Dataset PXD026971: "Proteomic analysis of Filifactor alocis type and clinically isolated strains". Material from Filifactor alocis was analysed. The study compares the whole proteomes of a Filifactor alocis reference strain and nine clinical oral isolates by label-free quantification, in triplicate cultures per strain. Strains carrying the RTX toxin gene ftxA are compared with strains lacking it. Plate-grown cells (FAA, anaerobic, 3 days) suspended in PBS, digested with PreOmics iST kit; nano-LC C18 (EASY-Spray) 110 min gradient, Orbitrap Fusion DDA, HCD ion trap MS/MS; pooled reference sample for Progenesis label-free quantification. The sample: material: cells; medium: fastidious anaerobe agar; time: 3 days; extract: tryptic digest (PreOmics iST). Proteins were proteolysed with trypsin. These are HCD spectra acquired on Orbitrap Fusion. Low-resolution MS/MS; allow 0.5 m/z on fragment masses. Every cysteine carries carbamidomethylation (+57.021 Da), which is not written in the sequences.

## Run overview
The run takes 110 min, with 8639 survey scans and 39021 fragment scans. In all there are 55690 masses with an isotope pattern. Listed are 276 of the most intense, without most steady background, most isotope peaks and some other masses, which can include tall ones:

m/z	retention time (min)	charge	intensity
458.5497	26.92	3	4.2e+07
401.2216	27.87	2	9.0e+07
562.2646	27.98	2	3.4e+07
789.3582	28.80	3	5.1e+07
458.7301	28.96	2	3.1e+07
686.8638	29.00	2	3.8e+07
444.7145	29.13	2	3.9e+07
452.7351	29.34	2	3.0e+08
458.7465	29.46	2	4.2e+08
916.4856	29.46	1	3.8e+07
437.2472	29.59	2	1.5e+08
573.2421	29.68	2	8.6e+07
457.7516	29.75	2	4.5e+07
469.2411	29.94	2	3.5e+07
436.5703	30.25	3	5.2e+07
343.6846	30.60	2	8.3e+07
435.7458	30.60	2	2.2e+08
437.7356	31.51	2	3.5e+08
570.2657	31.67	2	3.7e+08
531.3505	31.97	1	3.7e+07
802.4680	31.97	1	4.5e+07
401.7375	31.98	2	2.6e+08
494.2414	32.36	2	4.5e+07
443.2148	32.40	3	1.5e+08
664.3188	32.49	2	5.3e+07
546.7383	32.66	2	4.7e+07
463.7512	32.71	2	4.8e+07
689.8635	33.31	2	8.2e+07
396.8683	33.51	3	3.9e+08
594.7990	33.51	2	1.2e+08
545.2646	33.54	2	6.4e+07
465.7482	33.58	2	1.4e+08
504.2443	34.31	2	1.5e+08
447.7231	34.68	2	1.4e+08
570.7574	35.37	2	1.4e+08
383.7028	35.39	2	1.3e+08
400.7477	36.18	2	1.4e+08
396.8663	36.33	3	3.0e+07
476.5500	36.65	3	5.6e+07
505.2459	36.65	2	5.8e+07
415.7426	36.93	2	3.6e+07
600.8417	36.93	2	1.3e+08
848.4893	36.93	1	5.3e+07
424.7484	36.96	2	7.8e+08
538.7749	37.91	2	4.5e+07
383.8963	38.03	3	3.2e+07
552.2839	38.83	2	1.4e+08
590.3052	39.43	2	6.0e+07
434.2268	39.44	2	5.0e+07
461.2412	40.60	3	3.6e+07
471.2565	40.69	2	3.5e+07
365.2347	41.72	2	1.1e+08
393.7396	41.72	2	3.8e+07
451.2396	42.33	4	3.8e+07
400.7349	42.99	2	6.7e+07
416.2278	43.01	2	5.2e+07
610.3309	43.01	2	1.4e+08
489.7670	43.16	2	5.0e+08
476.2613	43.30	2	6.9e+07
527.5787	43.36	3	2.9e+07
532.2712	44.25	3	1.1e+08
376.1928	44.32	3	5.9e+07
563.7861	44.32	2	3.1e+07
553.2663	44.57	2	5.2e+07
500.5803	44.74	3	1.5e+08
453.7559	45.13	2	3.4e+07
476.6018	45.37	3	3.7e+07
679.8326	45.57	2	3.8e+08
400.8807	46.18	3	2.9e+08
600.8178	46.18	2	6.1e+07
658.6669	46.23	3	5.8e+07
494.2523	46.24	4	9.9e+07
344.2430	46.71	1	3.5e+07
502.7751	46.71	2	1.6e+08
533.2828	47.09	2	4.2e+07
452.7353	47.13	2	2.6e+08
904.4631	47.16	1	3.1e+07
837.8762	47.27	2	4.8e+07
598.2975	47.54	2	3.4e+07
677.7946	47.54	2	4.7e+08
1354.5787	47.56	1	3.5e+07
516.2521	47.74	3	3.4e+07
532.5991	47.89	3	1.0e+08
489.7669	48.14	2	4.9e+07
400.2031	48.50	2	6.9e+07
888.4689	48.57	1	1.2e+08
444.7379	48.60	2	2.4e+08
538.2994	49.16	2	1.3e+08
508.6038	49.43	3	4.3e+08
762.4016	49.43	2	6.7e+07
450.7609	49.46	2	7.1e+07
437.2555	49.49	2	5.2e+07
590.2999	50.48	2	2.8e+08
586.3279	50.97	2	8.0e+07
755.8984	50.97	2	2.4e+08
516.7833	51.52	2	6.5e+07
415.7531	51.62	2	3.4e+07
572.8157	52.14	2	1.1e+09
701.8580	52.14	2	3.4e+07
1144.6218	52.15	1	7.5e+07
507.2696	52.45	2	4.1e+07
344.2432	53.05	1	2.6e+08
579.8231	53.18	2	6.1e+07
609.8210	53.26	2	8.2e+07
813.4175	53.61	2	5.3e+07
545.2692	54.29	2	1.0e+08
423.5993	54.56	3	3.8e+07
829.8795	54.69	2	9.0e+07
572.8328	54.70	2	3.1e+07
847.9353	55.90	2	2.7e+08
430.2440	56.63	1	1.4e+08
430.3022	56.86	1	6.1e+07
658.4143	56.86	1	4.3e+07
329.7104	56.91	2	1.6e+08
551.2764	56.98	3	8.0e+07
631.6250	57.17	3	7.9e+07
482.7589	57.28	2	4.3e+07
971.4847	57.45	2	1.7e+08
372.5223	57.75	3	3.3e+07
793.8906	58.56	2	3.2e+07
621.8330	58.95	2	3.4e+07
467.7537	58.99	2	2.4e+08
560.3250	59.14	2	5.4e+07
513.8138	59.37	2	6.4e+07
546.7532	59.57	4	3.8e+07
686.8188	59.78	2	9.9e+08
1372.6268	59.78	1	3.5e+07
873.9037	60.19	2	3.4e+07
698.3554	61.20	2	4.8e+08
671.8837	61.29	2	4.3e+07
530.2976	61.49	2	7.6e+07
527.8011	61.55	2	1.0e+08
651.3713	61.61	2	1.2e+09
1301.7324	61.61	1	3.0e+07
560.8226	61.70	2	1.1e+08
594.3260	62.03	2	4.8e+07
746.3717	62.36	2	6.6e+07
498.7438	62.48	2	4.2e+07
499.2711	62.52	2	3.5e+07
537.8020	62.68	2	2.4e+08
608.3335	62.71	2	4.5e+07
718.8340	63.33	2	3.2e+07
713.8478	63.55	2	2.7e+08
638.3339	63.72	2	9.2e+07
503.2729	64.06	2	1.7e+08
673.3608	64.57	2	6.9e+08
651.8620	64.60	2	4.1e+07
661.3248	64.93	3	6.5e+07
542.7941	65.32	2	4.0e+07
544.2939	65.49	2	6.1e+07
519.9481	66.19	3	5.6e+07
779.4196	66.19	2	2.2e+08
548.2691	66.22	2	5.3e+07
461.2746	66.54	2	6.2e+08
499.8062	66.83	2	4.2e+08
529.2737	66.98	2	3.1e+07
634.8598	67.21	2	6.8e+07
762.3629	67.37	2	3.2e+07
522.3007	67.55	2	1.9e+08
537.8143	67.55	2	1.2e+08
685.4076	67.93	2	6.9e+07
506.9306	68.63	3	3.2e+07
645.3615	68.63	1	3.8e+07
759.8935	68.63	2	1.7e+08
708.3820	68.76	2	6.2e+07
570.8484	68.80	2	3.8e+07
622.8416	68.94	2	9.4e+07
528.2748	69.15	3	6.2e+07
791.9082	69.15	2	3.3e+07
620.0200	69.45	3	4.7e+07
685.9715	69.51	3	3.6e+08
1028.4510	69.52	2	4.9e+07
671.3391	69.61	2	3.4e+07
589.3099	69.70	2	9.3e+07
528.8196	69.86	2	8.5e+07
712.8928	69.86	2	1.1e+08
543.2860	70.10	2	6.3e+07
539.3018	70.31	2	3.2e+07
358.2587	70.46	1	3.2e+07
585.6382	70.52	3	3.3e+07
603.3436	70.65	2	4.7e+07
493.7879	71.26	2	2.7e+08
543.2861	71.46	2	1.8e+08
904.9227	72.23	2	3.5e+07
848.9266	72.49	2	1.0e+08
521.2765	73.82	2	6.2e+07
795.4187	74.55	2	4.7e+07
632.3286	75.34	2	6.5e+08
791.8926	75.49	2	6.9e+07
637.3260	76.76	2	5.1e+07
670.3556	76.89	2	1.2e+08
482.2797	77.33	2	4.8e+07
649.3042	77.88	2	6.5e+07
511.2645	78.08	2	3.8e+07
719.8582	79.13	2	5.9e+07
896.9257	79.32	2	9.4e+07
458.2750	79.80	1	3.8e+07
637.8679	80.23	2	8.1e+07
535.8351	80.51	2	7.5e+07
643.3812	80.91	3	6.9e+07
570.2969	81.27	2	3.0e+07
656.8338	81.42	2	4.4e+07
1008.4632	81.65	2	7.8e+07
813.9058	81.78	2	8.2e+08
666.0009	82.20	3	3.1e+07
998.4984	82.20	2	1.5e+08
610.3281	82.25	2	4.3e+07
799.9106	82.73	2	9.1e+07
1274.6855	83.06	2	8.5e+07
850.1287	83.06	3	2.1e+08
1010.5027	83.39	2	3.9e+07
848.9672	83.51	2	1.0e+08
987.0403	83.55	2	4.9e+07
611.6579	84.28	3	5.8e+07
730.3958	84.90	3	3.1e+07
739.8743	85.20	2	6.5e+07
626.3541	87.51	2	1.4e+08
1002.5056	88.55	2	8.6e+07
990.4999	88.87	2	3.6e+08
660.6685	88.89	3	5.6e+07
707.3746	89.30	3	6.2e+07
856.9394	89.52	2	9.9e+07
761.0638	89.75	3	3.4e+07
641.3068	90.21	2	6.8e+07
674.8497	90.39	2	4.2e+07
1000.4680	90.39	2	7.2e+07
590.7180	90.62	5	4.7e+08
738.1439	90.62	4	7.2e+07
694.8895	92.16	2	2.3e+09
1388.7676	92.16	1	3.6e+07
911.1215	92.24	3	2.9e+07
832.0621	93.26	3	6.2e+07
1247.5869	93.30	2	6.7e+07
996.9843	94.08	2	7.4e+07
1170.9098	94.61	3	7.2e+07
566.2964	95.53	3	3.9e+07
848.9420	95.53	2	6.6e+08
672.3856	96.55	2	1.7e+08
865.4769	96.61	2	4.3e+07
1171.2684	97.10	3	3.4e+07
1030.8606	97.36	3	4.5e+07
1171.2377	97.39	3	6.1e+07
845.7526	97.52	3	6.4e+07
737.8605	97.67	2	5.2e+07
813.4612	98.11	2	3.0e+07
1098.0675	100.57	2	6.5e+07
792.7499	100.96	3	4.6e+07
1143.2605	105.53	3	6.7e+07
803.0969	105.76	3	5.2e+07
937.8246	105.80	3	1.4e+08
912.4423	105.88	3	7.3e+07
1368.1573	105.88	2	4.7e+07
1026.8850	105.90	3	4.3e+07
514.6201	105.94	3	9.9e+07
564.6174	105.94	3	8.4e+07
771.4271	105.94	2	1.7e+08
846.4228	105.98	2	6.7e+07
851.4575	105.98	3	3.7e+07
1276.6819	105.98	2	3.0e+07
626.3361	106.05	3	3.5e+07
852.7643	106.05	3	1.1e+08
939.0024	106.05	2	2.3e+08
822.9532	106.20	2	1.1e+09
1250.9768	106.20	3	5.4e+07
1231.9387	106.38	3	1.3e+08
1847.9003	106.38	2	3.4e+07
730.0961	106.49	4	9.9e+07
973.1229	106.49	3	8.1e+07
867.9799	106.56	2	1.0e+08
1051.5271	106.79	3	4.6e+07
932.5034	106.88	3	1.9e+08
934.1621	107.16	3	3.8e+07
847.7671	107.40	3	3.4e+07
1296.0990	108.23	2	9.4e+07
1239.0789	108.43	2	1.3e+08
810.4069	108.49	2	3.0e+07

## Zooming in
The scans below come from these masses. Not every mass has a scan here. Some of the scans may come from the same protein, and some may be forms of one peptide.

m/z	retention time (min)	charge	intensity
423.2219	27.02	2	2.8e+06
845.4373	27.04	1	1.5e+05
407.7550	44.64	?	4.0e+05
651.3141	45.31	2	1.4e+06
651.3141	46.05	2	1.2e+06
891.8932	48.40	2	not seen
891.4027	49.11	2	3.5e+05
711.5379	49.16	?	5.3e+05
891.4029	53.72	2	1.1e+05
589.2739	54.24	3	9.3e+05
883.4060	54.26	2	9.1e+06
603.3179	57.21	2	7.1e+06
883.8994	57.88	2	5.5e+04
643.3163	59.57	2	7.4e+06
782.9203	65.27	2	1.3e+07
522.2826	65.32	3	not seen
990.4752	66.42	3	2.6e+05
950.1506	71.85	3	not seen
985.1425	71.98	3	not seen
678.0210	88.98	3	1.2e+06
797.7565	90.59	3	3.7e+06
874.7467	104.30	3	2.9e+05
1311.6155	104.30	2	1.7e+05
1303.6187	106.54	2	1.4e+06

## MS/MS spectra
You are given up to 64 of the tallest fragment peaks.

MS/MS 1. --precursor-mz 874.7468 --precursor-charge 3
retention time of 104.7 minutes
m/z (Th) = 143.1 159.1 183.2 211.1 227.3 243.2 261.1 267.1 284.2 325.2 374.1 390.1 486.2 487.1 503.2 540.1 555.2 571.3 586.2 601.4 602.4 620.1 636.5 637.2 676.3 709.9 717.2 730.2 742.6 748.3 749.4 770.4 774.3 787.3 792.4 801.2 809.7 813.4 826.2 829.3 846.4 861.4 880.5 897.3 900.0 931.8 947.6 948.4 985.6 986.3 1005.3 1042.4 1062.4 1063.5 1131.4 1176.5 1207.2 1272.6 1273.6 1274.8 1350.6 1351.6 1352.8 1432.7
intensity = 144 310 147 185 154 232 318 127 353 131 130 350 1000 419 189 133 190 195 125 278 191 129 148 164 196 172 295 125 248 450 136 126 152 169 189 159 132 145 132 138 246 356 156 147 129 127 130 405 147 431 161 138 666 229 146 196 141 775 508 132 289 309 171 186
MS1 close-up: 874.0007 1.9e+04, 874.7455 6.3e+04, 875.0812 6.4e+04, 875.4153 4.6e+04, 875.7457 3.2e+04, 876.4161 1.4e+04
Proposed peptides:
* IEM[+15.9949]LVDEGTWCPLNSLFDPAGNK, firm, 99%
Peak assignments: 159.1 imm W; 243.2 b_2 or y_2-H2O; 261.1 y_2; 390.1 b_3; 486.2 y_5; 487.1 y_5 iso1; 503.2 b_4; 601.4 y_6; 637.2 y_12²⁺; 676.3 b_11²⁺; 717.2 b_6; 748.3 y_7; 749.4 y_7 iso1; 809.7 y_14²⁺; 846.4 b_7; 861.4 y_8; 948.4 y_9; 986.3 b_9-H2O; 1062.4 y_10; 1063.5 y_10 iso1; 1272.6 y_12; 1273.6 y_12 iso1; 1350.6 b_11; 1432.7 y_13

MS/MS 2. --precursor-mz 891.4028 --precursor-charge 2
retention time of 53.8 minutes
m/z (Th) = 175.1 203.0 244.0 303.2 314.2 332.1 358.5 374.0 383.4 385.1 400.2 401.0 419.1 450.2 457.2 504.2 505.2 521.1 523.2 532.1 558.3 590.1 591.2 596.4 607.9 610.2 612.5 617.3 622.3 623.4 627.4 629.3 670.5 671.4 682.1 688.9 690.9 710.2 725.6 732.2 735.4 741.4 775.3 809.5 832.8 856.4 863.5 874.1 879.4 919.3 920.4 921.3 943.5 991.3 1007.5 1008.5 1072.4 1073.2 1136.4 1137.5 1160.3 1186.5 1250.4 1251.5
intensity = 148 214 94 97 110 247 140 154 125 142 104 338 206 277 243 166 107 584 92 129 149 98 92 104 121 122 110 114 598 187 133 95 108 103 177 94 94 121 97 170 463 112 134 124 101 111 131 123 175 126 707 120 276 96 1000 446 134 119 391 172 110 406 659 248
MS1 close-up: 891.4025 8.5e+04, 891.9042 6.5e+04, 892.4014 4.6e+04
Proposed peptides:
* SDESLNESGQLTAM[+15.9949]QR, firm, 99%
Peak assignments: 175.1 y_1 or a_2; 203.0 b_2; 303.2 y_2; 332.1 b_3; 401.0 b_4-H2O; 419.1 b_4; 450.2 y_3; 521.1 y_4; 532.1 b_5; 622.3 y_5; 623.4 y_5 iso1; 735.4 y_6; 775.3 b_7; 863.5 y_7; 919.3 b_9; 920.4 y_8; 921.3 y_8 iso1; 1007.5 y_9; 1008.5 y_9 iso1; 1136.4 y_10; 1137.5 y_10 iso1; 1160.3 b_11; 1250.4 y_11; 1251.5 y_11 iso1

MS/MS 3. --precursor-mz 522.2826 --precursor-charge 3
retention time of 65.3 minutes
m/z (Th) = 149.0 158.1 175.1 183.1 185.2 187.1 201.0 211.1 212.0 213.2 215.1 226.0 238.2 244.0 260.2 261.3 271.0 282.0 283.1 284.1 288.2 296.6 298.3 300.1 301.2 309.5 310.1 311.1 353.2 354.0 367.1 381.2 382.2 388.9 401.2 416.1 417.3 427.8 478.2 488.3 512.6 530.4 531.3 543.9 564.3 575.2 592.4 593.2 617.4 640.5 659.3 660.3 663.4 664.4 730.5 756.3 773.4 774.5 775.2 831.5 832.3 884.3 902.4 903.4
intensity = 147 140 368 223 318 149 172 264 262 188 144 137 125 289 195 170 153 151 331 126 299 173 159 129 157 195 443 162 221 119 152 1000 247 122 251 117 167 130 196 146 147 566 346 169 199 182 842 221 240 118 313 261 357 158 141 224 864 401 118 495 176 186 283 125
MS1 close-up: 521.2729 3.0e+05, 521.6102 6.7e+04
Proposed peptides:
* PLVAPNAENEELLR, firm, 99%
Peak assignments: 158.1 y_1-NH3; 175.1 y_1; 183.1 a_2; 211.1 b_2; 288.2 y_2; 310.1 b_3; 353.2 a_4; 381.2 b_4; 382.2 b_4 iso1; 401.2 y_3; 478.2 b_5; 530.4 y_4; 564.3 a_6; 592.4 b_6; 593.2 b_6 iso1; 659.3 y_5; 663.4 b_7; 664.4 b_7 iso1; 773.4 y_6; 774.5 y_6 iso1; 902.4 y_7; 903.4 y_7 iso1

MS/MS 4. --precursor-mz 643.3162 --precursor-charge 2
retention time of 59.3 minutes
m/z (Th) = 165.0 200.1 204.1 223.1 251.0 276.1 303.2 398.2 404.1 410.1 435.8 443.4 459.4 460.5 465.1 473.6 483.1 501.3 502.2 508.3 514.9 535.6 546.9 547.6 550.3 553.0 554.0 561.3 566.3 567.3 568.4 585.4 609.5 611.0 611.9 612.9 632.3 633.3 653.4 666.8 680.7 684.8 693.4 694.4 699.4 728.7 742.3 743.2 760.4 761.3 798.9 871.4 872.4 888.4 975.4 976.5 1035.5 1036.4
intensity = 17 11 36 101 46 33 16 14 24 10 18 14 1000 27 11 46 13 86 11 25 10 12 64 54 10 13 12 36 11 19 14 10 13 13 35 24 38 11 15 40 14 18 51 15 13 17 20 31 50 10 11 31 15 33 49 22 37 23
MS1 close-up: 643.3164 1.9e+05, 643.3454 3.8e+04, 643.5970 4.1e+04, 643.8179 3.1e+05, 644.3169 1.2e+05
Proposed peptides:
* SYFQQMPTVGK, firm, 99%
Peak assignments: 204.1 y_2; 223.1 a_2; 251.0 b_2; 404.1 y_4; 501.3 y_5; 502.2 y_5 iso1; 508.3 b_4-H2O; 632.3 y_6; 633.3 y_6 iso1; 743.2 y_7-NH3; 760.4 y_7; 761.3 y_7 iso1; 871.4 y_8-NH3; 872.4 y_8-NH3 iso1; 888.4 y_8; 1035.5 y_9; 1036.4 y_9 iso1

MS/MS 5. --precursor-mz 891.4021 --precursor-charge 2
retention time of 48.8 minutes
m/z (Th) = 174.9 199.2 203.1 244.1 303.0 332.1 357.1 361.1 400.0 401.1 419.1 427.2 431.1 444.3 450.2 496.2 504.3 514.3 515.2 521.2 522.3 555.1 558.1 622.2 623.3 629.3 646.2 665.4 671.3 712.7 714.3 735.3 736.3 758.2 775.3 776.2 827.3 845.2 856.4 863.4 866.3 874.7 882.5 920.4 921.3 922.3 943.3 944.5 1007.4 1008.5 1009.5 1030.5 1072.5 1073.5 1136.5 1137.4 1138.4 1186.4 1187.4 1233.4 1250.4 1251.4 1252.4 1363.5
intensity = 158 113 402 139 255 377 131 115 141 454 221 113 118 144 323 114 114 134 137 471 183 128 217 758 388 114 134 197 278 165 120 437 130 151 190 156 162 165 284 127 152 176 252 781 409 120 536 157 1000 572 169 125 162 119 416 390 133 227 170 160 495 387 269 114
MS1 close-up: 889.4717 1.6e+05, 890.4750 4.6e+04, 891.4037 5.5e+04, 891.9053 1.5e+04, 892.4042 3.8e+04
Same precursor as scan 2, but 5 min earlier. Shared peaks include that scan's y_4, y_5, y_6, y_7, y_8, y_9, y_10 and y_11.
Proposed peptides:
* SDESLNESGQLTAM[+15.9949]QR, firm, 99%
Peak assignments: 174.9 a_2 or y_1; 203.1 b_2; 303.0 y_2; 332.1 b_3; 401.1 b_4-H2O; 419.1 b_4; 450.2 y_3; 504.3 y_9²⁺ or a_5; 521.2 y_4; 522.3 y_4 iso1; 622.2 y_5; 623.3 y_5 iso1; 629.3 b_6-NH3; 646.2 b_6; 735.3 y_6; 736.3 y_6 iso1; 758.2 b_7-NH3; 775.3 b_7; 845.2 b_8-NH3; 863.4 y_7; 882.5 p-H2O²⁺; 920.4 y_8; 921.3 y_8 iso1; 1007.4 y_9; 1008.5 y_9 iso1; 1136.5 y_10; 1250.4 y_11; 1251.4 y_11 iso1; 1363.5 y_12

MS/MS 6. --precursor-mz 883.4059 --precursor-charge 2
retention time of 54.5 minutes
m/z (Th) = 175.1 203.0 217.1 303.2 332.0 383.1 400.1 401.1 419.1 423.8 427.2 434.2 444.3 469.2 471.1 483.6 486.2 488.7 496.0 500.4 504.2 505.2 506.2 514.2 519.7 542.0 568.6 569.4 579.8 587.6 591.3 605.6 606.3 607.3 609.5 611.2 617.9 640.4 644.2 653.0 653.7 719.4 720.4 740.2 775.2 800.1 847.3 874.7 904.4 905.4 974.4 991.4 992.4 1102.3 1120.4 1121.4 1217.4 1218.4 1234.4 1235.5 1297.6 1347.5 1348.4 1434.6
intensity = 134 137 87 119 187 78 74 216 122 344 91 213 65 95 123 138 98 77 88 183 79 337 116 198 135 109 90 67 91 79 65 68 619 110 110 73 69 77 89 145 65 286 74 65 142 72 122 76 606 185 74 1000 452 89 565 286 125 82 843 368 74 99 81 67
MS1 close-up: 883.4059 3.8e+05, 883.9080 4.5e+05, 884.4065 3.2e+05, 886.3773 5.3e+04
Compared with scan 5, this peptide measures about 15.99 Da lighter. Recurring here: scan 5's b_2, b_3, b_4, b_7 and y_2. Shifted by that mass: scan 5's y_3 to 434.2, y_4 to 505.2, y_5 to 606.3, y_6 to 719.4, y_7 to 847.3.
Proposed peptides:
* SDESLNESGQLTAMQR, firm, 99%
Peak assignments: 175.1 y_1; 203.0 b_2; 303.2 y_2; 332.0 b_3; 401.1 b_4-H2O; 419.1 b_4; 434.2 y_3; 504.2 a_5; 505.2 y_4; 506.2 y_4 iso1; 514.2 b_5-H2O; 606.3 y_5; 607.3 y_5 iso1; 617.9 y_11²⁺; 719.4 y_6; 720.4 y_6 iso1; 775.2 b_7; 847.3 y_7; 904.4 y_8; 905.4 y_8 iso1; 974.4 y_9-NH3; 991.4 y_9; 992.4 y_9 iso1; 1120.4 y_10; 1121.4 y_10 iso1; 1217.4 y_11-NH3; 1218.4 y_11-NH3 iso1; 1234.4 y_11; 1235.5 y_11 iso1; 1347.5 y_12; 1348.4 y_12 iso1; 1434.6 y_13

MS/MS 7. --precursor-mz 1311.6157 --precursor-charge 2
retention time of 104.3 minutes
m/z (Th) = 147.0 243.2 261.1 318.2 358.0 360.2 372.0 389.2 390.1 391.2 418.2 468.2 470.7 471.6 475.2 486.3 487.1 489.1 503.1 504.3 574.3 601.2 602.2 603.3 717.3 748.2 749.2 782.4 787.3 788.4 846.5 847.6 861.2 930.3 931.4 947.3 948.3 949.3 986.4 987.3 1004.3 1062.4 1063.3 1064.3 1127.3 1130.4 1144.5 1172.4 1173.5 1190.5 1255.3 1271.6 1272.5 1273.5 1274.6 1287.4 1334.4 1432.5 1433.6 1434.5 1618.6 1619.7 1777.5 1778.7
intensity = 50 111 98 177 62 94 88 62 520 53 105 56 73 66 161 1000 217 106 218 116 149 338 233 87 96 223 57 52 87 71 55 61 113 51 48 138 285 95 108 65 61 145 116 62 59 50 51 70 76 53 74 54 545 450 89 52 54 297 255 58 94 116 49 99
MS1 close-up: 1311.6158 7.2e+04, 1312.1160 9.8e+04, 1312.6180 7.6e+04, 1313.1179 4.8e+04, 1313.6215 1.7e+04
Same neutral mass as scan 1, in a different charge state and at about the same time. Recurring here: scan 1's y_5, y_6, y_7, y_8, y_9, y_10, y_12 and y_13.
Proposed peptides:
* IEM[+15.9949]LVDEGTWCPLNSLFDPAGNK, firm, 99%
Peak assignments: 147.0 y_1; 243.2 b_2; 261.1 y_2; 318.2 y_3; 372.0 b_3-H2O or y_4-NH3; 389.2 y_4; 390.1 b_3; 391.2 b_3 iso1; 468.2 y_5-H2O; 475.2 a_4; 486.3 y_5; 487.1 y_5 iso1; 503.1 b_4; 574.3 a_5; 601.2 y_6; 717.3 b_6; 748.2 y_7; 749.2 y_7 iso1; 846.5 b_7; 861.2 y_8; 930.3 y_9-H2O; 948.3 y_9; 949.3 y_9 iso1; 986.4 b_9-H2O; 987.3 b_9-H2O iso1; 1004.3 b_9; 1062.4 y_10; 1063.3 y_10 iso1; 1172.4 b_10-H2O; 1173.5 b_10-NH3; 1190.5 b_10; 1272.5 y_12; 1273.5 y_12 iso1; 1432.5 y_13; 1433.6 y_13 iso1; 1618.6 y_14; 1619.7 y_14 iso1

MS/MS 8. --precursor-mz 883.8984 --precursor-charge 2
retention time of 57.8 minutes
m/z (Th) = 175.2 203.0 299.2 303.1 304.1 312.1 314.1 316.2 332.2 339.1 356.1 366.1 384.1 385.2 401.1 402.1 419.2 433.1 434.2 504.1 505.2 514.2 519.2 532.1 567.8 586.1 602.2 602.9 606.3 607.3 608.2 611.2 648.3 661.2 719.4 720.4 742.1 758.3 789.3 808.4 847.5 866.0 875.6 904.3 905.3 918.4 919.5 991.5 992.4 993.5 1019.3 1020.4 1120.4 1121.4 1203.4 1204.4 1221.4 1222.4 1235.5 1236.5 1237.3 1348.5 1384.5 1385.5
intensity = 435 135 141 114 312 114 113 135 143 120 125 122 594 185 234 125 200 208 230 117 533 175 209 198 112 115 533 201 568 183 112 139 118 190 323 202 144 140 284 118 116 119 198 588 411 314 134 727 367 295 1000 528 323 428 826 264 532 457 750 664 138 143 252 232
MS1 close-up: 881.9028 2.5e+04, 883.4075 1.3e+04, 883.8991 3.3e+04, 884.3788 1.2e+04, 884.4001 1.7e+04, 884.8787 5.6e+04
Against scan 6, the neutral mass is about 0.99 Da heavier. Shared peaks include that scan's y_3, y_4, y_5, y_6, y_7, y_8, y_9 and y_10.
Proposed peptides:
* SDESLN[+0.9840]ESGQLTAMQR, tentative, 60%
* SDESLNESGQ[+0.9840]LTAMQR, speculative, 25%
Peak assignments under the best match: 175.2 y_1; 203.0 b_2; 303.1 y_2; 304.1 a_3; 314.1 b_3-H2O; 332.2 b_3; 401.1 b_4-H2O; 419.2 b_4; 434.2 y_3; 504.1 a_5; 505.2 y_4; 514.2 b_5-H2O; 532.1 b_5; 606.3 y_5; 607.3 y_5 iso1; 719.4 y_6; 758.3 b_7-H2O; 847.5 y_7; 904.3 y_8; 905.3 y_8 iso1; 991.5 y_9; 992.4 y_9 iso1; 1120.4 y_10; 1235.5 y_11; 1236.5 y_11 iso1; 1348.5 y_12

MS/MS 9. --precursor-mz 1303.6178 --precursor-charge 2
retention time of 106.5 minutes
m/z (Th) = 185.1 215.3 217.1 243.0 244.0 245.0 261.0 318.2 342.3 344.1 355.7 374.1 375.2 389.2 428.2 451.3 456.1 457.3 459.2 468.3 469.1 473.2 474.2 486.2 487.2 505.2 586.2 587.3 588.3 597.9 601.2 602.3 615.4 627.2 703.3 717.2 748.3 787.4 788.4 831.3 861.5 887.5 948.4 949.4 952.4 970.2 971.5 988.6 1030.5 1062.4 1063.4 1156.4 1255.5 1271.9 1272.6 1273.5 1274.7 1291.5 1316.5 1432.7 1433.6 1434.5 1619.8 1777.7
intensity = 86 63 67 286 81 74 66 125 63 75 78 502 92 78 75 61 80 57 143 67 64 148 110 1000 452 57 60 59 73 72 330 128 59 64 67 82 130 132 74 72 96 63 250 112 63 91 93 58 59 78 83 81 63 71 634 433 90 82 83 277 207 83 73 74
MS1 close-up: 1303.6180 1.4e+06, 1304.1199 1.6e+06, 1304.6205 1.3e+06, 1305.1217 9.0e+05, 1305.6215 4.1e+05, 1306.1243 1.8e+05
Compared with scan 7, this peptide measures about 16.00 Da lighter. Shared peaks include scan 7's y_5, y_6, y_7, y_8, y_9, y_10, y_12 and y_13. Moved by the same mass: that scan's b_3 to 374.1.
Proposed peptides:
* IEMLVDEGTWCPLNSLFDPAGNK, firm, 99%
Peak assignments: 243.0 b_2; 261.0 y_2; 318.2 y_3; 374.1 b_3; 375.2 b_3 iso1; 389.2 y_4; 459.2 a_4; 468.3 y_5-H2O; 486.2 y_5; 586.2 b_5; 588.3 y_11²⁺; 601.2 y_6; 602.3 y_6 iso1; 717.2 y_13²⁺; 748.3 y_7; 861.5 y_8; 887.5 b_8; 948.4 y_9; 949.4 y_9 iso1; 1062.4 y_10; 1156.4 b_10-H2O; 1255.5 y_12-NH3; 1272.6 y_12; 1273.5 y_12 iso1; 1316.5 b_11-H2O; 1432.7 y_13; 1433.6 y_13 iso1

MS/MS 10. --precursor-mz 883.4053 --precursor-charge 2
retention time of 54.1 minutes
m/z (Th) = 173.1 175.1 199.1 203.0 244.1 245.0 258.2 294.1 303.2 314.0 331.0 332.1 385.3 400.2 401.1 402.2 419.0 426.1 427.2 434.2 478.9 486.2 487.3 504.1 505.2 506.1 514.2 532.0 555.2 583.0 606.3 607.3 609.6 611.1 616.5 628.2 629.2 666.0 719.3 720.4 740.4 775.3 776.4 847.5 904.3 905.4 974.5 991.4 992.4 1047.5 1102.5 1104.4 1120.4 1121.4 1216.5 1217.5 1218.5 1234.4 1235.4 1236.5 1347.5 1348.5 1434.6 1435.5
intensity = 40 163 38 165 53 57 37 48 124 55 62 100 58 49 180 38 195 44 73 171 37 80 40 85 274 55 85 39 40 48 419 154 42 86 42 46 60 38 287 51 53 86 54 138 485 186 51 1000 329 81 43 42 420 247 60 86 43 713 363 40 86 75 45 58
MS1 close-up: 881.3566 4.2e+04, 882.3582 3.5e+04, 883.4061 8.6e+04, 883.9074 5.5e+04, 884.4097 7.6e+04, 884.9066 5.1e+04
The same precursor as scan 6 and at about the same time. Recurring here: scan 6's y_6, y_7, y_8, y_9, y_10, y_11, y_12 and y_13.
Proposed peptides:
* SDESLNESGQLTAMQR, firm, 99%
Peak assignments: 175.1 y_1 or a_2; 203.0 b_2; 303.2 y_2; 314.0 b_3-H2O; 332.1 b_3; 401.1 b_4-H2O; 402.2 b_4-H2O iso1; 419.0 b_4; 434.2 y_3; 504.1 a_5; 505.2 y_4; 506.1 y_4 iso1; 514.2 b_5-H2O; 532.0 b_5; 606.3 y_5; 607.3 y_5 iso1; 628.2 b_6-H2O; 629.2 b_6-NH3; 719.3 y_6; 720.4 y_6 iso1; 775.3 b_7; 776.4 b_7 iso1; 847.5 y_7; 904.3 y_8; 905.4 y_8 iso1; 974.5 y_9-NH3; 991.4 y_9; 992.4 y_9 iso1; 1047.5 b_10; 1102.5 y_10-H2O; 1120.4 y_10; 1121.4 y_10 iso1; 1216.5 y_11-H2O; 1217.5 y_11-NH3; 1218.5 y_11-NH3 iso1; 1234.4 y_11; 1235.4 y_11 iso1; 1347.5 y_12; 1348.5 y_12 iso1; 1434.6 y_13; 1435.5 a_14

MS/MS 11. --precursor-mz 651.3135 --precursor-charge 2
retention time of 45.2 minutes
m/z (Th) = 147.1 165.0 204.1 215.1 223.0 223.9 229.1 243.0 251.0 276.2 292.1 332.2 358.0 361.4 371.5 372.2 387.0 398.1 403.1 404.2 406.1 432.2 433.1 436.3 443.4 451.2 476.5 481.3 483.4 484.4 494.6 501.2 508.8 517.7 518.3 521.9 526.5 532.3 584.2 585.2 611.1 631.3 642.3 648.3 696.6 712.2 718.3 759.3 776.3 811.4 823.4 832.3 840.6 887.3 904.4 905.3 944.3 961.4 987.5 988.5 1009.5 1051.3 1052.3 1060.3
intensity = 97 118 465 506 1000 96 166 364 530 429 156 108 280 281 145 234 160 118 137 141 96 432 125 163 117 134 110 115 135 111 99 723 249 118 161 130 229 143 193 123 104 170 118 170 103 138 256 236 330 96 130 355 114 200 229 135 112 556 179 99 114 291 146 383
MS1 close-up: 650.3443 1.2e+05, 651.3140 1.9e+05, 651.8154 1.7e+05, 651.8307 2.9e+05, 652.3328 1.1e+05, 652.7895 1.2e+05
Against scan 4, the neutral mass is about 15.99 Da heavier. Shared peaks include that scan's b_2, y_2, y_4 and y_5. Moved by the same mass: scan 4's y_6 to 648.3, y_7 to 776.3, y_8 to 904.4, y_9 to 1051.3.
Proposed peptides:
* SYFQQM[+15.9949]PTVGK, firm, 99%
Peak assignments: 147.1 y_1; 204.1 y_2; 223.0 a_2; 251.0 b_2; 398.1 b_3; 404.2 y_4; 501.2 y_5; 631.3 y_6-NH3; 642.3 p-H2O²⁺; 648.3 y_6; 776.3 y_7; 887.3 y_8-NH3; 904.4 y_8; 905.3 y_8 iso1; 1051.3 y_9; 1052.3 y_9 iso1

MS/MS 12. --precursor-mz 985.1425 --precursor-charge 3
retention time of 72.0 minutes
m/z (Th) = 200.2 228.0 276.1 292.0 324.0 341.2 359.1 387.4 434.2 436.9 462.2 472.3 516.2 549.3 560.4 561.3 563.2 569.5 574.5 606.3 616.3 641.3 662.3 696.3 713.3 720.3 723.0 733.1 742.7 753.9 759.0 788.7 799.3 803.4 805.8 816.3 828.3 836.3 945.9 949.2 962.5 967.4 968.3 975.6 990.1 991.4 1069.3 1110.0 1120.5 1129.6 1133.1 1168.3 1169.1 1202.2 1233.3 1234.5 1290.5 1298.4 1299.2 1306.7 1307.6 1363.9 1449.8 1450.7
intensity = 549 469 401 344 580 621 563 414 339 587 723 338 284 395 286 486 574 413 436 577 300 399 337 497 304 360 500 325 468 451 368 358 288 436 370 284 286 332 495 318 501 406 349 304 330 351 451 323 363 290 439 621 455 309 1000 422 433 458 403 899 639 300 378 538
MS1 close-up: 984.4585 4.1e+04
Proposed peptides:
* NLIFEAQSAGRSDESLNESGQLTAMQR isolated at M+1, firm, 98%
Peak assignments: 200.2 a_2; 228.0 b_2; 341.2 b_3; 434.2 y_3; 516.2 b_10²⁺; 606.3 y_5; 713.3 y_20³⁺; 799.3 b_7-NH3; 803.4 b_15²⁺; 816.3 b_7; 990.1 y_18²⁺; 991.4 y_9; 1069.3 y_20²⁺; 1120.5 y_10; 1133.1 y_21²⁺; 1233.3 y_23²⁺; 1306.7 y_24²⁺

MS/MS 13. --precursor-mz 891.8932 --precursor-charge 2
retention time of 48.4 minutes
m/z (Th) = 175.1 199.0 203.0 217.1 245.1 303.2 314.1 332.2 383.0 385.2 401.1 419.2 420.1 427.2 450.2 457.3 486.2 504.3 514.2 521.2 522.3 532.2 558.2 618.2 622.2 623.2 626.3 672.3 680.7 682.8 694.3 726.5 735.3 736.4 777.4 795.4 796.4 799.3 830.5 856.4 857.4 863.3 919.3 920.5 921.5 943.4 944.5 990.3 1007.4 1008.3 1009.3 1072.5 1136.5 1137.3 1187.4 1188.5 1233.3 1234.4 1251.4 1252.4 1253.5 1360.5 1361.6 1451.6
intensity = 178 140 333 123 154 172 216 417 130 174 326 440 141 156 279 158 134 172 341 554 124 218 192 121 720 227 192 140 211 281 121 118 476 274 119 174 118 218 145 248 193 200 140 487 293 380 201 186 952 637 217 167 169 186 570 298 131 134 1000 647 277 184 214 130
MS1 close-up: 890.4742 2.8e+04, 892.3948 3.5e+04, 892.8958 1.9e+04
Compared with scan 2, the neutral mass is about 0.98 Da heavier. The peaks in common include that scan's y_2, y_3, y_4, y_5, y_6, y_8, y_9 and y_10.
Proposed peptides:
* SDESLN[+0.9840]ESGQLTAM[+15.9949]QR, good, 85%
* SDESLNESGQ[+0.9840]LTAM[+15.9949]QR, speculative, 5%
Peak assignments under the best match: 175.1 y_1 or a_2; 203.0 b_2; 303.2 y_2; 314.1 b_3-H2O; 332.2 b_3; 401.1 b_4-H2O; 419.2 b_4; 420.1 b_4 iso1; 450.2 y_3; 514.2 b_5-H2O; 521.2 y_4; 522.3 y_4 iso1; 532.2 b_5; 622.2 y_5; 623.2 y_5 iso1; 626.3 y_11²⁺; 682.8 y_12²⁺; 726.5 y_13²⁺; 735.3 y_6; 736.4 y_6 iso1; 863.3 b_8 or y_7; 920.5 y_8; 921.5 y_8 iso1; 990.3 y_9-NH3; 1007.4 y_9; 1008.3 y_9 iso1; 1136.5 y_10; 1251.4 y_11; 1252.4 y_11 iso1; 1451.6 y_13

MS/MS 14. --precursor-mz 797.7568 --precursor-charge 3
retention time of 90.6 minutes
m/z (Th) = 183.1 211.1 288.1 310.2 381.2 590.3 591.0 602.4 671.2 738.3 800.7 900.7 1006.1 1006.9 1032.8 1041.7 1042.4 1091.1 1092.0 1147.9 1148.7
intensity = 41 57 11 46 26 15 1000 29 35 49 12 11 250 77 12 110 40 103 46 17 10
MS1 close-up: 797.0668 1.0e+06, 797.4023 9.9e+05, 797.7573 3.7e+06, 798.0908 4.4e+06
Relative to scan 3, this peptide measures about 826.42 Da heavier. Recurring here: that scan's b_2, b_3, b_4 and y_2.
Proposed peptides:
* PLVAPNAENEELLRAVEEEIR, good, 90%
Peak assignments: 183.1 a_2; 211.1 b_2; 288.1 y_2; 310.2 b_3; 381.2 b_4; 671.2 y_17³⁺; 1006.1 y_17²⁺; 1041.7 y_18²⁺; 1091.1 y_19²⁺

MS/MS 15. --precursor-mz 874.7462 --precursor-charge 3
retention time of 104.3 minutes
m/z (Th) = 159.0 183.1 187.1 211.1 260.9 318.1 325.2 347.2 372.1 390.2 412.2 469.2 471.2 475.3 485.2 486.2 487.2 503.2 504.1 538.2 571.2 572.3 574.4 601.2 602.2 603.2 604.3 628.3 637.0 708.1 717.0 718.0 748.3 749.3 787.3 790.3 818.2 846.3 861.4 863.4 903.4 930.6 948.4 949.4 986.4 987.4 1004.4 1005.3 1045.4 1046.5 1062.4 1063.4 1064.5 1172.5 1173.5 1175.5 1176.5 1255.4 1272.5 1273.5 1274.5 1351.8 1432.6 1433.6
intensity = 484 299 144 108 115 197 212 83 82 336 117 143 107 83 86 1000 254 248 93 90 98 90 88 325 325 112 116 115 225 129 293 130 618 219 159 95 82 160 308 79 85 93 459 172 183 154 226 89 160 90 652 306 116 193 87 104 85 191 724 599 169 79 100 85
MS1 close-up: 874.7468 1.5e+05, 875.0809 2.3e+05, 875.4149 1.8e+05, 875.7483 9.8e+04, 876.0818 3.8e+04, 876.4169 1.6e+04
The same neutral mass as scan 7, in a different charge state and at about the same time. The peaks in common include scan 7's y_5, y_6, y_7, y_8, y_9, y_10, y_12 and y_13.
Proposed peptides:
* IEM[+15.9949]LVDEGTWCPLNSLFDPAGNK, firm, 99%
Peak assignments: 159.0 imm W; 318.1 y_3; 372.1 b_3-H2O or y_4-NH3; 390.2 b_3; 469.2 y_5-NH3; 485.2 b_4-H2O; 486.2 y_5; 487.2 y_5 iso1; 503.2 b_4; 504.1 b_4 iso1; 601.2 y_6; 602.2 b_5; 603.2 b_5 iso1; 637.0 y_12²⁺; 717.0 y_13²⁺; 748.3 y_7; 749.3 y_7 iso1; 846.3 b_7; 861.4 y_8; 903.4 b_8; 948.4 y_9; 949.4 y_9 iso1; 986.4 b_9-H2O; 1004.4 b_9; 1005.3 b_9 iso1; 1062.4 y_10; 1063.4 y_10 iso1; 1172.5 b_10-H2O or b_21-H2O²⁺; 1175.5 y_11; 1176.5 y_11 iso1; 1272.5 y_12; 1273.5 y_12 iso1; 1432.6 y_13; 1433.6 y_13 iso1

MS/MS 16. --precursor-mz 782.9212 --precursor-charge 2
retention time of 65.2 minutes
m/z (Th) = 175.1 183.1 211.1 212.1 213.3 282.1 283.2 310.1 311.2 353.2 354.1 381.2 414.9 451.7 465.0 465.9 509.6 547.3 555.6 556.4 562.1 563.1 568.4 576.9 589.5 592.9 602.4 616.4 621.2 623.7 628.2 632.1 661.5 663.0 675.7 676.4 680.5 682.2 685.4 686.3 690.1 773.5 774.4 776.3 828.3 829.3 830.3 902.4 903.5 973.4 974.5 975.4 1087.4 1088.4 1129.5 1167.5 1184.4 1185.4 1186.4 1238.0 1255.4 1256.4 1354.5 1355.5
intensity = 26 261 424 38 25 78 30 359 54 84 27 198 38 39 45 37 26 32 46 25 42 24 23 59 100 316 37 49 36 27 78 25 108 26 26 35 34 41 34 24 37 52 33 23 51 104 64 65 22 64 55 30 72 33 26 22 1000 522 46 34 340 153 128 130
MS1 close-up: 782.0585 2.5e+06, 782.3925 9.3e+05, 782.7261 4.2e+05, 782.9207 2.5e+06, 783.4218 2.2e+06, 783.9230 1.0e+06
Same neutral mass as scan 3, in a different charge state and at about the same time. Shared peaks include scan 3's b_2, b_3, b_4, y_1, y_6 and y_7.
Proposed peptides:
* PLVAPNAENEELLR, firm, 99%
Peak assignments: 175.1 y_1; 183.1 a_2; 211.1 b_2; 282.1 a_3; 310.1 b_3; 353.2 a_4; 381.2 b_4; 451.7 y_7²⁺; 592.9 y_10²⁺; 628.2 y_11²⁺; 773.5 y_6; 902.4 y_7; 903.5 y_7 iso1; 973.4 y_8; 1087.4 y_9; 1088.4 y_9 iso1; 1167.5 y_10-NH3; 1184.4 y_10; 1185.4 y_10 iso1; 1255.4 y_11; 1256.4 y_11 iso1; 1354.5 y_12; 1355.5 y_12 iso1

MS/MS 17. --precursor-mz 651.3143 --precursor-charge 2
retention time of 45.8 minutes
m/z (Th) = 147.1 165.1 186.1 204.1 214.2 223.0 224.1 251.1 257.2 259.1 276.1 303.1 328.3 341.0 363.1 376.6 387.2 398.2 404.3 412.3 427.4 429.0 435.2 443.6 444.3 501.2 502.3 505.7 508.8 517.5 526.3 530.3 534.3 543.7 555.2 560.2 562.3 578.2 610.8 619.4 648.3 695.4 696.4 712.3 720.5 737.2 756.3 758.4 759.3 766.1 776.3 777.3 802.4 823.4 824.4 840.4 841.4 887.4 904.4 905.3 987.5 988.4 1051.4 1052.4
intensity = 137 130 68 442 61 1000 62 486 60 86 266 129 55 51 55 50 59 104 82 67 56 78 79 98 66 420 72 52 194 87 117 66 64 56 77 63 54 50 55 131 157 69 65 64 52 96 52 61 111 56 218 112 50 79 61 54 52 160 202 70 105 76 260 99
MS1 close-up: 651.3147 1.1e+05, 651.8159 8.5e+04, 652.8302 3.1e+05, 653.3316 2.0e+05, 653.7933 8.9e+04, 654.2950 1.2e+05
The same precursor as scan 11. Recurring here: that scan's y_1, y_2, y_4, y_5, y_6, y_7, y_8 and y_9.
Proposed peptides:
* SYFQQM[+15.9949]PTVGK, firm, 99%
Peak assignments: 147.1 y_1; 186.1 y_2-H2O; 204.1 y_2; 223.0 a_2; 251.1 b_2 or y_5²⁺; 303.1 y_3; 387.2 y_4-NH3; 398.2 b_3; 404.3 y_4; 501.2 y_5; 502.3 y_5 iso1; 526.3 y_9²⁺ or b_4; 648.3 y_6; 758.4 y_7-H2O; 759.3 y_7-NH3; 776.3 y_7; 777.3 y_7 iso1; 887.4 y_8-NH3; 904.4 y_8; 905.3 y_8 iso1; 1051.4 y_9; 1052.4 y_9 iso1

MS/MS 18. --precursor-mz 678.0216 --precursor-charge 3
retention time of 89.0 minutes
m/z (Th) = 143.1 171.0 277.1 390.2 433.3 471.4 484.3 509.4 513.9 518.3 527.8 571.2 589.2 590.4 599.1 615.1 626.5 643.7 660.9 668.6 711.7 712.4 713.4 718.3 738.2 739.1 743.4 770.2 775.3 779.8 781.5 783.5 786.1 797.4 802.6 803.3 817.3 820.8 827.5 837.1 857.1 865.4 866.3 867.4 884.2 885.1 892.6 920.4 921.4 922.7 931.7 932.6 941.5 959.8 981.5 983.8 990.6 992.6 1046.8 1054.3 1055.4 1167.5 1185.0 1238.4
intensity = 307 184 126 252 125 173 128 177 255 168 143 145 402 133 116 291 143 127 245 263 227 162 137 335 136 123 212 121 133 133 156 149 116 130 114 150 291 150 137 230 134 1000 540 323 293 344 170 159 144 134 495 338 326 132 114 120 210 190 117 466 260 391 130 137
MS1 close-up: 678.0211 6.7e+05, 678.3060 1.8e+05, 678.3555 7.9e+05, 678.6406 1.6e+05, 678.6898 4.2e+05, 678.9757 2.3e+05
Proposed peptides:
* AVEEEIRNLIFEAQSAGR, firm, 99%
Peak assignments: 143.1 a_2; 171.0 b_2; 390.2 y_4; 433.3 y_8²⁺; 471.4 b_8²⁺; 518.3 y_5; 527.8 b_9²⁺; 571.2 y_6-H2O; 589.2 y_6; 718.3 y_7; 738.2 y_13²⁺; 802.6 y_14²⁺; 827.5 b_7; 865.4 y_8; 866.3 y_8 iso1; 920.4 b_17-H2O²⁺; 931.7 y_16²⁺; 941.5 b_8; 1054.3 b_9; 1055.4 b_9 iso1; 1167.5 b_10

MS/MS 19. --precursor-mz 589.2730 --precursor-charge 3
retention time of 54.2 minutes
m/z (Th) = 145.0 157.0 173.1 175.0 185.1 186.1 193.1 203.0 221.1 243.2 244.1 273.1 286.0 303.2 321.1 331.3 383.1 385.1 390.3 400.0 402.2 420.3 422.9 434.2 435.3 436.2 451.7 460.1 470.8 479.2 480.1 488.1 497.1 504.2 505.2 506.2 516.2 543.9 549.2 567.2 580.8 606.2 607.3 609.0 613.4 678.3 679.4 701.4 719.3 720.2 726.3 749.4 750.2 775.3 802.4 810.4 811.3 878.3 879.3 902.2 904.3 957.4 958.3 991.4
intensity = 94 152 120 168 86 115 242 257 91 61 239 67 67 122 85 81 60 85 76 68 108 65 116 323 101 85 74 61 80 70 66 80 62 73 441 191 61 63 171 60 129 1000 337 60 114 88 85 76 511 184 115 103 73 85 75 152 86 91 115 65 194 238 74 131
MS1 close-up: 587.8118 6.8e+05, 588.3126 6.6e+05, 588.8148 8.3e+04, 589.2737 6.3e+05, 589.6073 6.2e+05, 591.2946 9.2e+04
Same neutral mass as scan 6, at another charge and at about the same time. The peaks in common include scan 6's y_1, y_2, y_3, y_4, y_5, y_6, y_8 and y_9.
Proposed peptides:
* SDESLNESGQLTAMQR, firm, 99%
Peak assignments: 157.0 y_1-H2O; 175.0 y_1; 185.1 b_2-H2O; 203.0 b_2; 286.0 y_2-NH3; 303.2 y_2; 434.2 y_3; 435.3 y_3 iso1; 460.1 b_9²⁺; 504.2 a_5; 505.2 y_4; 506.2 y_4 iso1; 580.8 b_11²⁺; 606.2 y_5; 607.3 y_5 iso1; 701.4 y_6-H2O; 719.3 y_6; 720.2 y_6 iso1; 775.3 b_7; 904.3 y_8; 991.4 y_9

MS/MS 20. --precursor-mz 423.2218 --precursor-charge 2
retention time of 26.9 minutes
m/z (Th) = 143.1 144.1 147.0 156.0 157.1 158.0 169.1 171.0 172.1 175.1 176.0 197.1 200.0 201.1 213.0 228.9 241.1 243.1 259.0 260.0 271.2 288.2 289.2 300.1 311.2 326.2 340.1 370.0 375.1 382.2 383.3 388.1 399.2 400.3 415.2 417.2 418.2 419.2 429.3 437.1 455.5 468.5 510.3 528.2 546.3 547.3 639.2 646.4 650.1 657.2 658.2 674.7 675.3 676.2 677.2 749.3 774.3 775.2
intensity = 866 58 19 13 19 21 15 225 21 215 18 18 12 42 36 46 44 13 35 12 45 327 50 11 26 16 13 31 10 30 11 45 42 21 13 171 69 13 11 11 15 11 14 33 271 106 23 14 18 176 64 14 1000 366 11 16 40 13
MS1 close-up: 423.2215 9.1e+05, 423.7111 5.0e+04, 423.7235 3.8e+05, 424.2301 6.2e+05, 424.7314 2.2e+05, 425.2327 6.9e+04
Proposed peptides:
* AVEEEIR, firm, 99%
Peak assignments: 143.1 a_2; 158.0 y_1-NH3; 171.0 b_2; 175.1 y_1; 271.2 y_2-NH3; 288.2 y_2; 399.2 y_3-H2O; 417.2 y_3; 528.2 y_4-H2O; 546.3 y_4; 547.3 y_4 iso1; 657.2 y_5-H2O; 675.3 y_5; 676.2 y_5 iso1; 774.3 y_6; 775.2 y_6 iso1

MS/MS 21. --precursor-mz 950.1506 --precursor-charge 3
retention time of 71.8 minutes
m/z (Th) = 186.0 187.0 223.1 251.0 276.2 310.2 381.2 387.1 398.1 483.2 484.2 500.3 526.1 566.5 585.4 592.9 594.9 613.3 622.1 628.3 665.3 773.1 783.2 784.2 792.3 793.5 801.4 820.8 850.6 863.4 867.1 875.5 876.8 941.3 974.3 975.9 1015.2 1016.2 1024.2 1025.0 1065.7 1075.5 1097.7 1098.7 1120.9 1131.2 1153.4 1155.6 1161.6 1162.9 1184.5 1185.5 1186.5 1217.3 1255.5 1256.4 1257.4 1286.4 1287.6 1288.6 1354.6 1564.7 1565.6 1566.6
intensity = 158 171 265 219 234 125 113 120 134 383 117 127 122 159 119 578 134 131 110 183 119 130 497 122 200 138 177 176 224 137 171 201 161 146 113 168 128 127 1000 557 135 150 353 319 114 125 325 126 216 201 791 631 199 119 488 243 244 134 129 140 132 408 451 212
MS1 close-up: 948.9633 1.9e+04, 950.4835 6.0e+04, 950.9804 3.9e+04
Proposed peptides:
* SYFQQM[+15.9949]PTVGKPLVAPNAENEELLR isolated at M+1, firm, 99%
Peak assignments: 223.1 a_2; 251.0 b_2; 387.1 y_6²⁺; 398.1 b_3; 500.3 b_8²⁺; 526.1 b_4; 592.9 y_10²⁺; 628.3 y_11²⁺; 783.2 y_14²⁺ or b_6-H2O; 875.5 y_16²⁺; 975.9 y_18²⁺; 1015.2 y_19-H2O²⁺; 1024.2 y_19²⁺; 1097.7 y_20²⁺; 1161.6 y_21²⁺; 1184.5 y_10; 1185.5 y_10 iso1; 1255.5 y_11; 1256.4 y_11 iso1; 1354.6 y_12; 1564.7 y_14; 1565.6 y_14 iso1

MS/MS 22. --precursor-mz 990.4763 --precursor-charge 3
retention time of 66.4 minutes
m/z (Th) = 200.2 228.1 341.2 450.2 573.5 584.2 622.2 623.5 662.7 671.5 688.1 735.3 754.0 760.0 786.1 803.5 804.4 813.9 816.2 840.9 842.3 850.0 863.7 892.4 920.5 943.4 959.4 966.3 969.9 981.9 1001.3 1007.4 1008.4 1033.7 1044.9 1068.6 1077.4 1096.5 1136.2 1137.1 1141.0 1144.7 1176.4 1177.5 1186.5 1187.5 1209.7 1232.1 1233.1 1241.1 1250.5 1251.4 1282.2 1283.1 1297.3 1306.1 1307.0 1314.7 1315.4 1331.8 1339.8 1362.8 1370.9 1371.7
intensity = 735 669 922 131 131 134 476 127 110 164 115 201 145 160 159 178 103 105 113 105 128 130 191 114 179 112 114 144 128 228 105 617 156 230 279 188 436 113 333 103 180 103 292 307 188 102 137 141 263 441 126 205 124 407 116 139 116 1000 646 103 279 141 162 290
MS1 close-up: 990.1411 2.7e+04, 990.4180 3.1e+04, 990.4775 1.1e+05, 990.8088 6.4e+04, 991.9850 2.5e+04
Proposed peptides:
* NLIFEAQSAGRSDESLNESGQLTAM[+15.9949]QR isolated at M+1, firm, 99%
Peak assignments: 200.2 a_2; 228.1 b_2; 341.2 b_3; 450.2 y_3; 622.2 y_5; 735.3 y_6; 760.0 b_14²⁺; 803.5 b_15²⁺; 920.5 y_8; 969.9 y_17²⁺; 981.9 b_18²⁺; 1007.4 y_9; 1008.4 y_9 iso1; 1033.7 y_19²⁺; 1077.4 y_20²⁺; 1136.2 y_10; 1137.1 y_10 iso1; 1141.0 y_21²⁺; 1176.4 y_22²⁺; 1241.1 y_23²⁺; 1250.5 y_11; 1314.7 y_24²⁺

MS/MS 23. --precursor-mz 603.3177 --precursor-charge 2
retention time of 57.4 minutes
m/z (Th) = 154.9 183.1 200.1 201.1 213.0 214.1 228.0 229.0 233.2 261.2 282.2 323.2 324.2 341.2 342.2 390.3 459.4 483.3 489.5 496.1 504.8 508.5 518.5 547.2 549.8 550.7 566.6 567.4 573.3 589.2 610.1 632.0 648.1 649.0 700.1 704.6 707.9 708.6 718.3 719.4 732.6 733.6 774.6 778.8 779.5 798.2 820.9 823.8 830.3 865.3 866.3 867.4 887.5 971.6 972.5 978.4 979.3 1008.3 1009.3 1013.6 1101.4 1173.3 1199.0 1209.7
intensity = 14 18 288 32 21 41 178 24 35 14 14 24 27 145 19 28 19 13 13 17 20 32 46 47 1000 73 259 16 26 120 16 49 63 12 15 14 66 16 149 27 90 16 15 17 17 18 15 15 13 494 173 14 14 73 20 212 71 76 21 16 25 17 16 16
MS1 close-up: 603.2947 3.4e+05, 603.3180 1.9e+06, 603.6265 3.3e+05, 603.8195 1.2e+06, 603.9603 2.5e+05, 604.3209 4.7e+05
Relative to scan 18, this peptide measures about 826.42 Da lighter. Shared peaks include scan 18's y_4, y_6, y_7 and y_8. Shifted by that mass: scan 18's b_9 to 228.0 (b_2 here), b_10 to 341.2 (b_3 here).
Proposed peptides:
* NLIFEAQSAGR, firm, 99%
Peak assignments: 200.1 a_2; 214.1 y_2-H2O; 228.0 b_2; 323.2 b_3-H2O; 324.2 b_3-NH3; 341.2 b_3; 390.3 y_4; 589.2 y_6; 718.3 y_7; 719.4 y_7 iso1; 865.3 y_8; 866.3 y_8 iso1; 978.4 y_9; 979.3 y_9 iso1

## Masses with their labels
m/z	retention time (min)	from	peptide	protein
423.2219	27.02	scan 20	AVEEEIR	gcdA
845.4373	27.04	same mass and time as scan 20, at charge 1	AVEEEIR	gcdA
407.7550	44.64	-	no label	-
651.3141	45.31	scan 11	SYFQQM[+15.9949]PTVGK	gcdA
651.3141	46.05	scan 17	SYFQQM[+15.9949]PTVGK	gcdA
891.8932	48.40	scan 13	SDESLN[+0.9840]ESGQLTAM[+15.9949]QR (site uncertain)	gcdA
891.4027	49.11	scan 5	SDESLNESGQLTAM[+15.9949]QR	gcdA
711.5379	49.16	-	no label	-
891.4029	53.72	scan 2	SDESLNESGQLTAM[+15.9949]QR	gcdA
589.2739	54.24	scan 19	SDESLNESGQLTAMQR	gcdA
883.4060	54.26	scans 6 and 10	SDESLNESGQLTAMQR	gcdA
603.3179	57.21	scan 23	NLIFEAQSAGR	gcdA
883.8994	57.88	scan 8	SDESLN[+0.9840]ESGQLTAMQR (site uncertain)	gcdA
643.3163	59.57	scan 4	SYFQQMPTVGK	gcdA
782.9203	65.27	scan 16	PLVAPNAENEELLR	gcdA
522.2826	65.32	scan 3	PLVAPNAENEELLR	gcdA
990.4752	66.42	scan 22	NLIFEAQSAGRSDESLNESGQLTAM[+15.9949]QR isolated at M+1	gcdA
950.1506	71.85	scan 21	SYFQQM[+15.9949]PTVGKPLVAPNAENEELLR isolated at M+1	gcdA
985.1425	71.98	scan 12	NLIFEAQSAGRSDESLNESGQLTAMQR isolated at M+1	gcdA
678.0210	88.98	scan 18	AVEEEIRNLIFEAQSAGR	gcdA
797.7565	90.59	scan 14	PLVAPNAENEELLRAVEEEIR	gcdA
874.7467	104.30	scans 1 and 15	IEM[+15.9949]LVDEGTWCPLNSLFDPAGNK	gcdA
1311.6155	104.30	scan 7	IEM[+15.9949]LVDEGTWCPLNSLFDPAGNK	gcdA
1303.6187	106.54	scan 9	IEMLVDEGTWCPLNSLFDPAGNK	gcdA

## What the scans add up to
- Scans 1, 2, 3, 4, 5, 6, 7, 8, 9, 10, 11, 12, 13, 14, 15, 16, 17, 18, 19, 20, 21, 22 and 23: 10 peptides of Glutaconyl-CoA decarboxylase subunit alpha (gcdA, D6GTN3). These scans cover residues 8-89 of its 585 residues.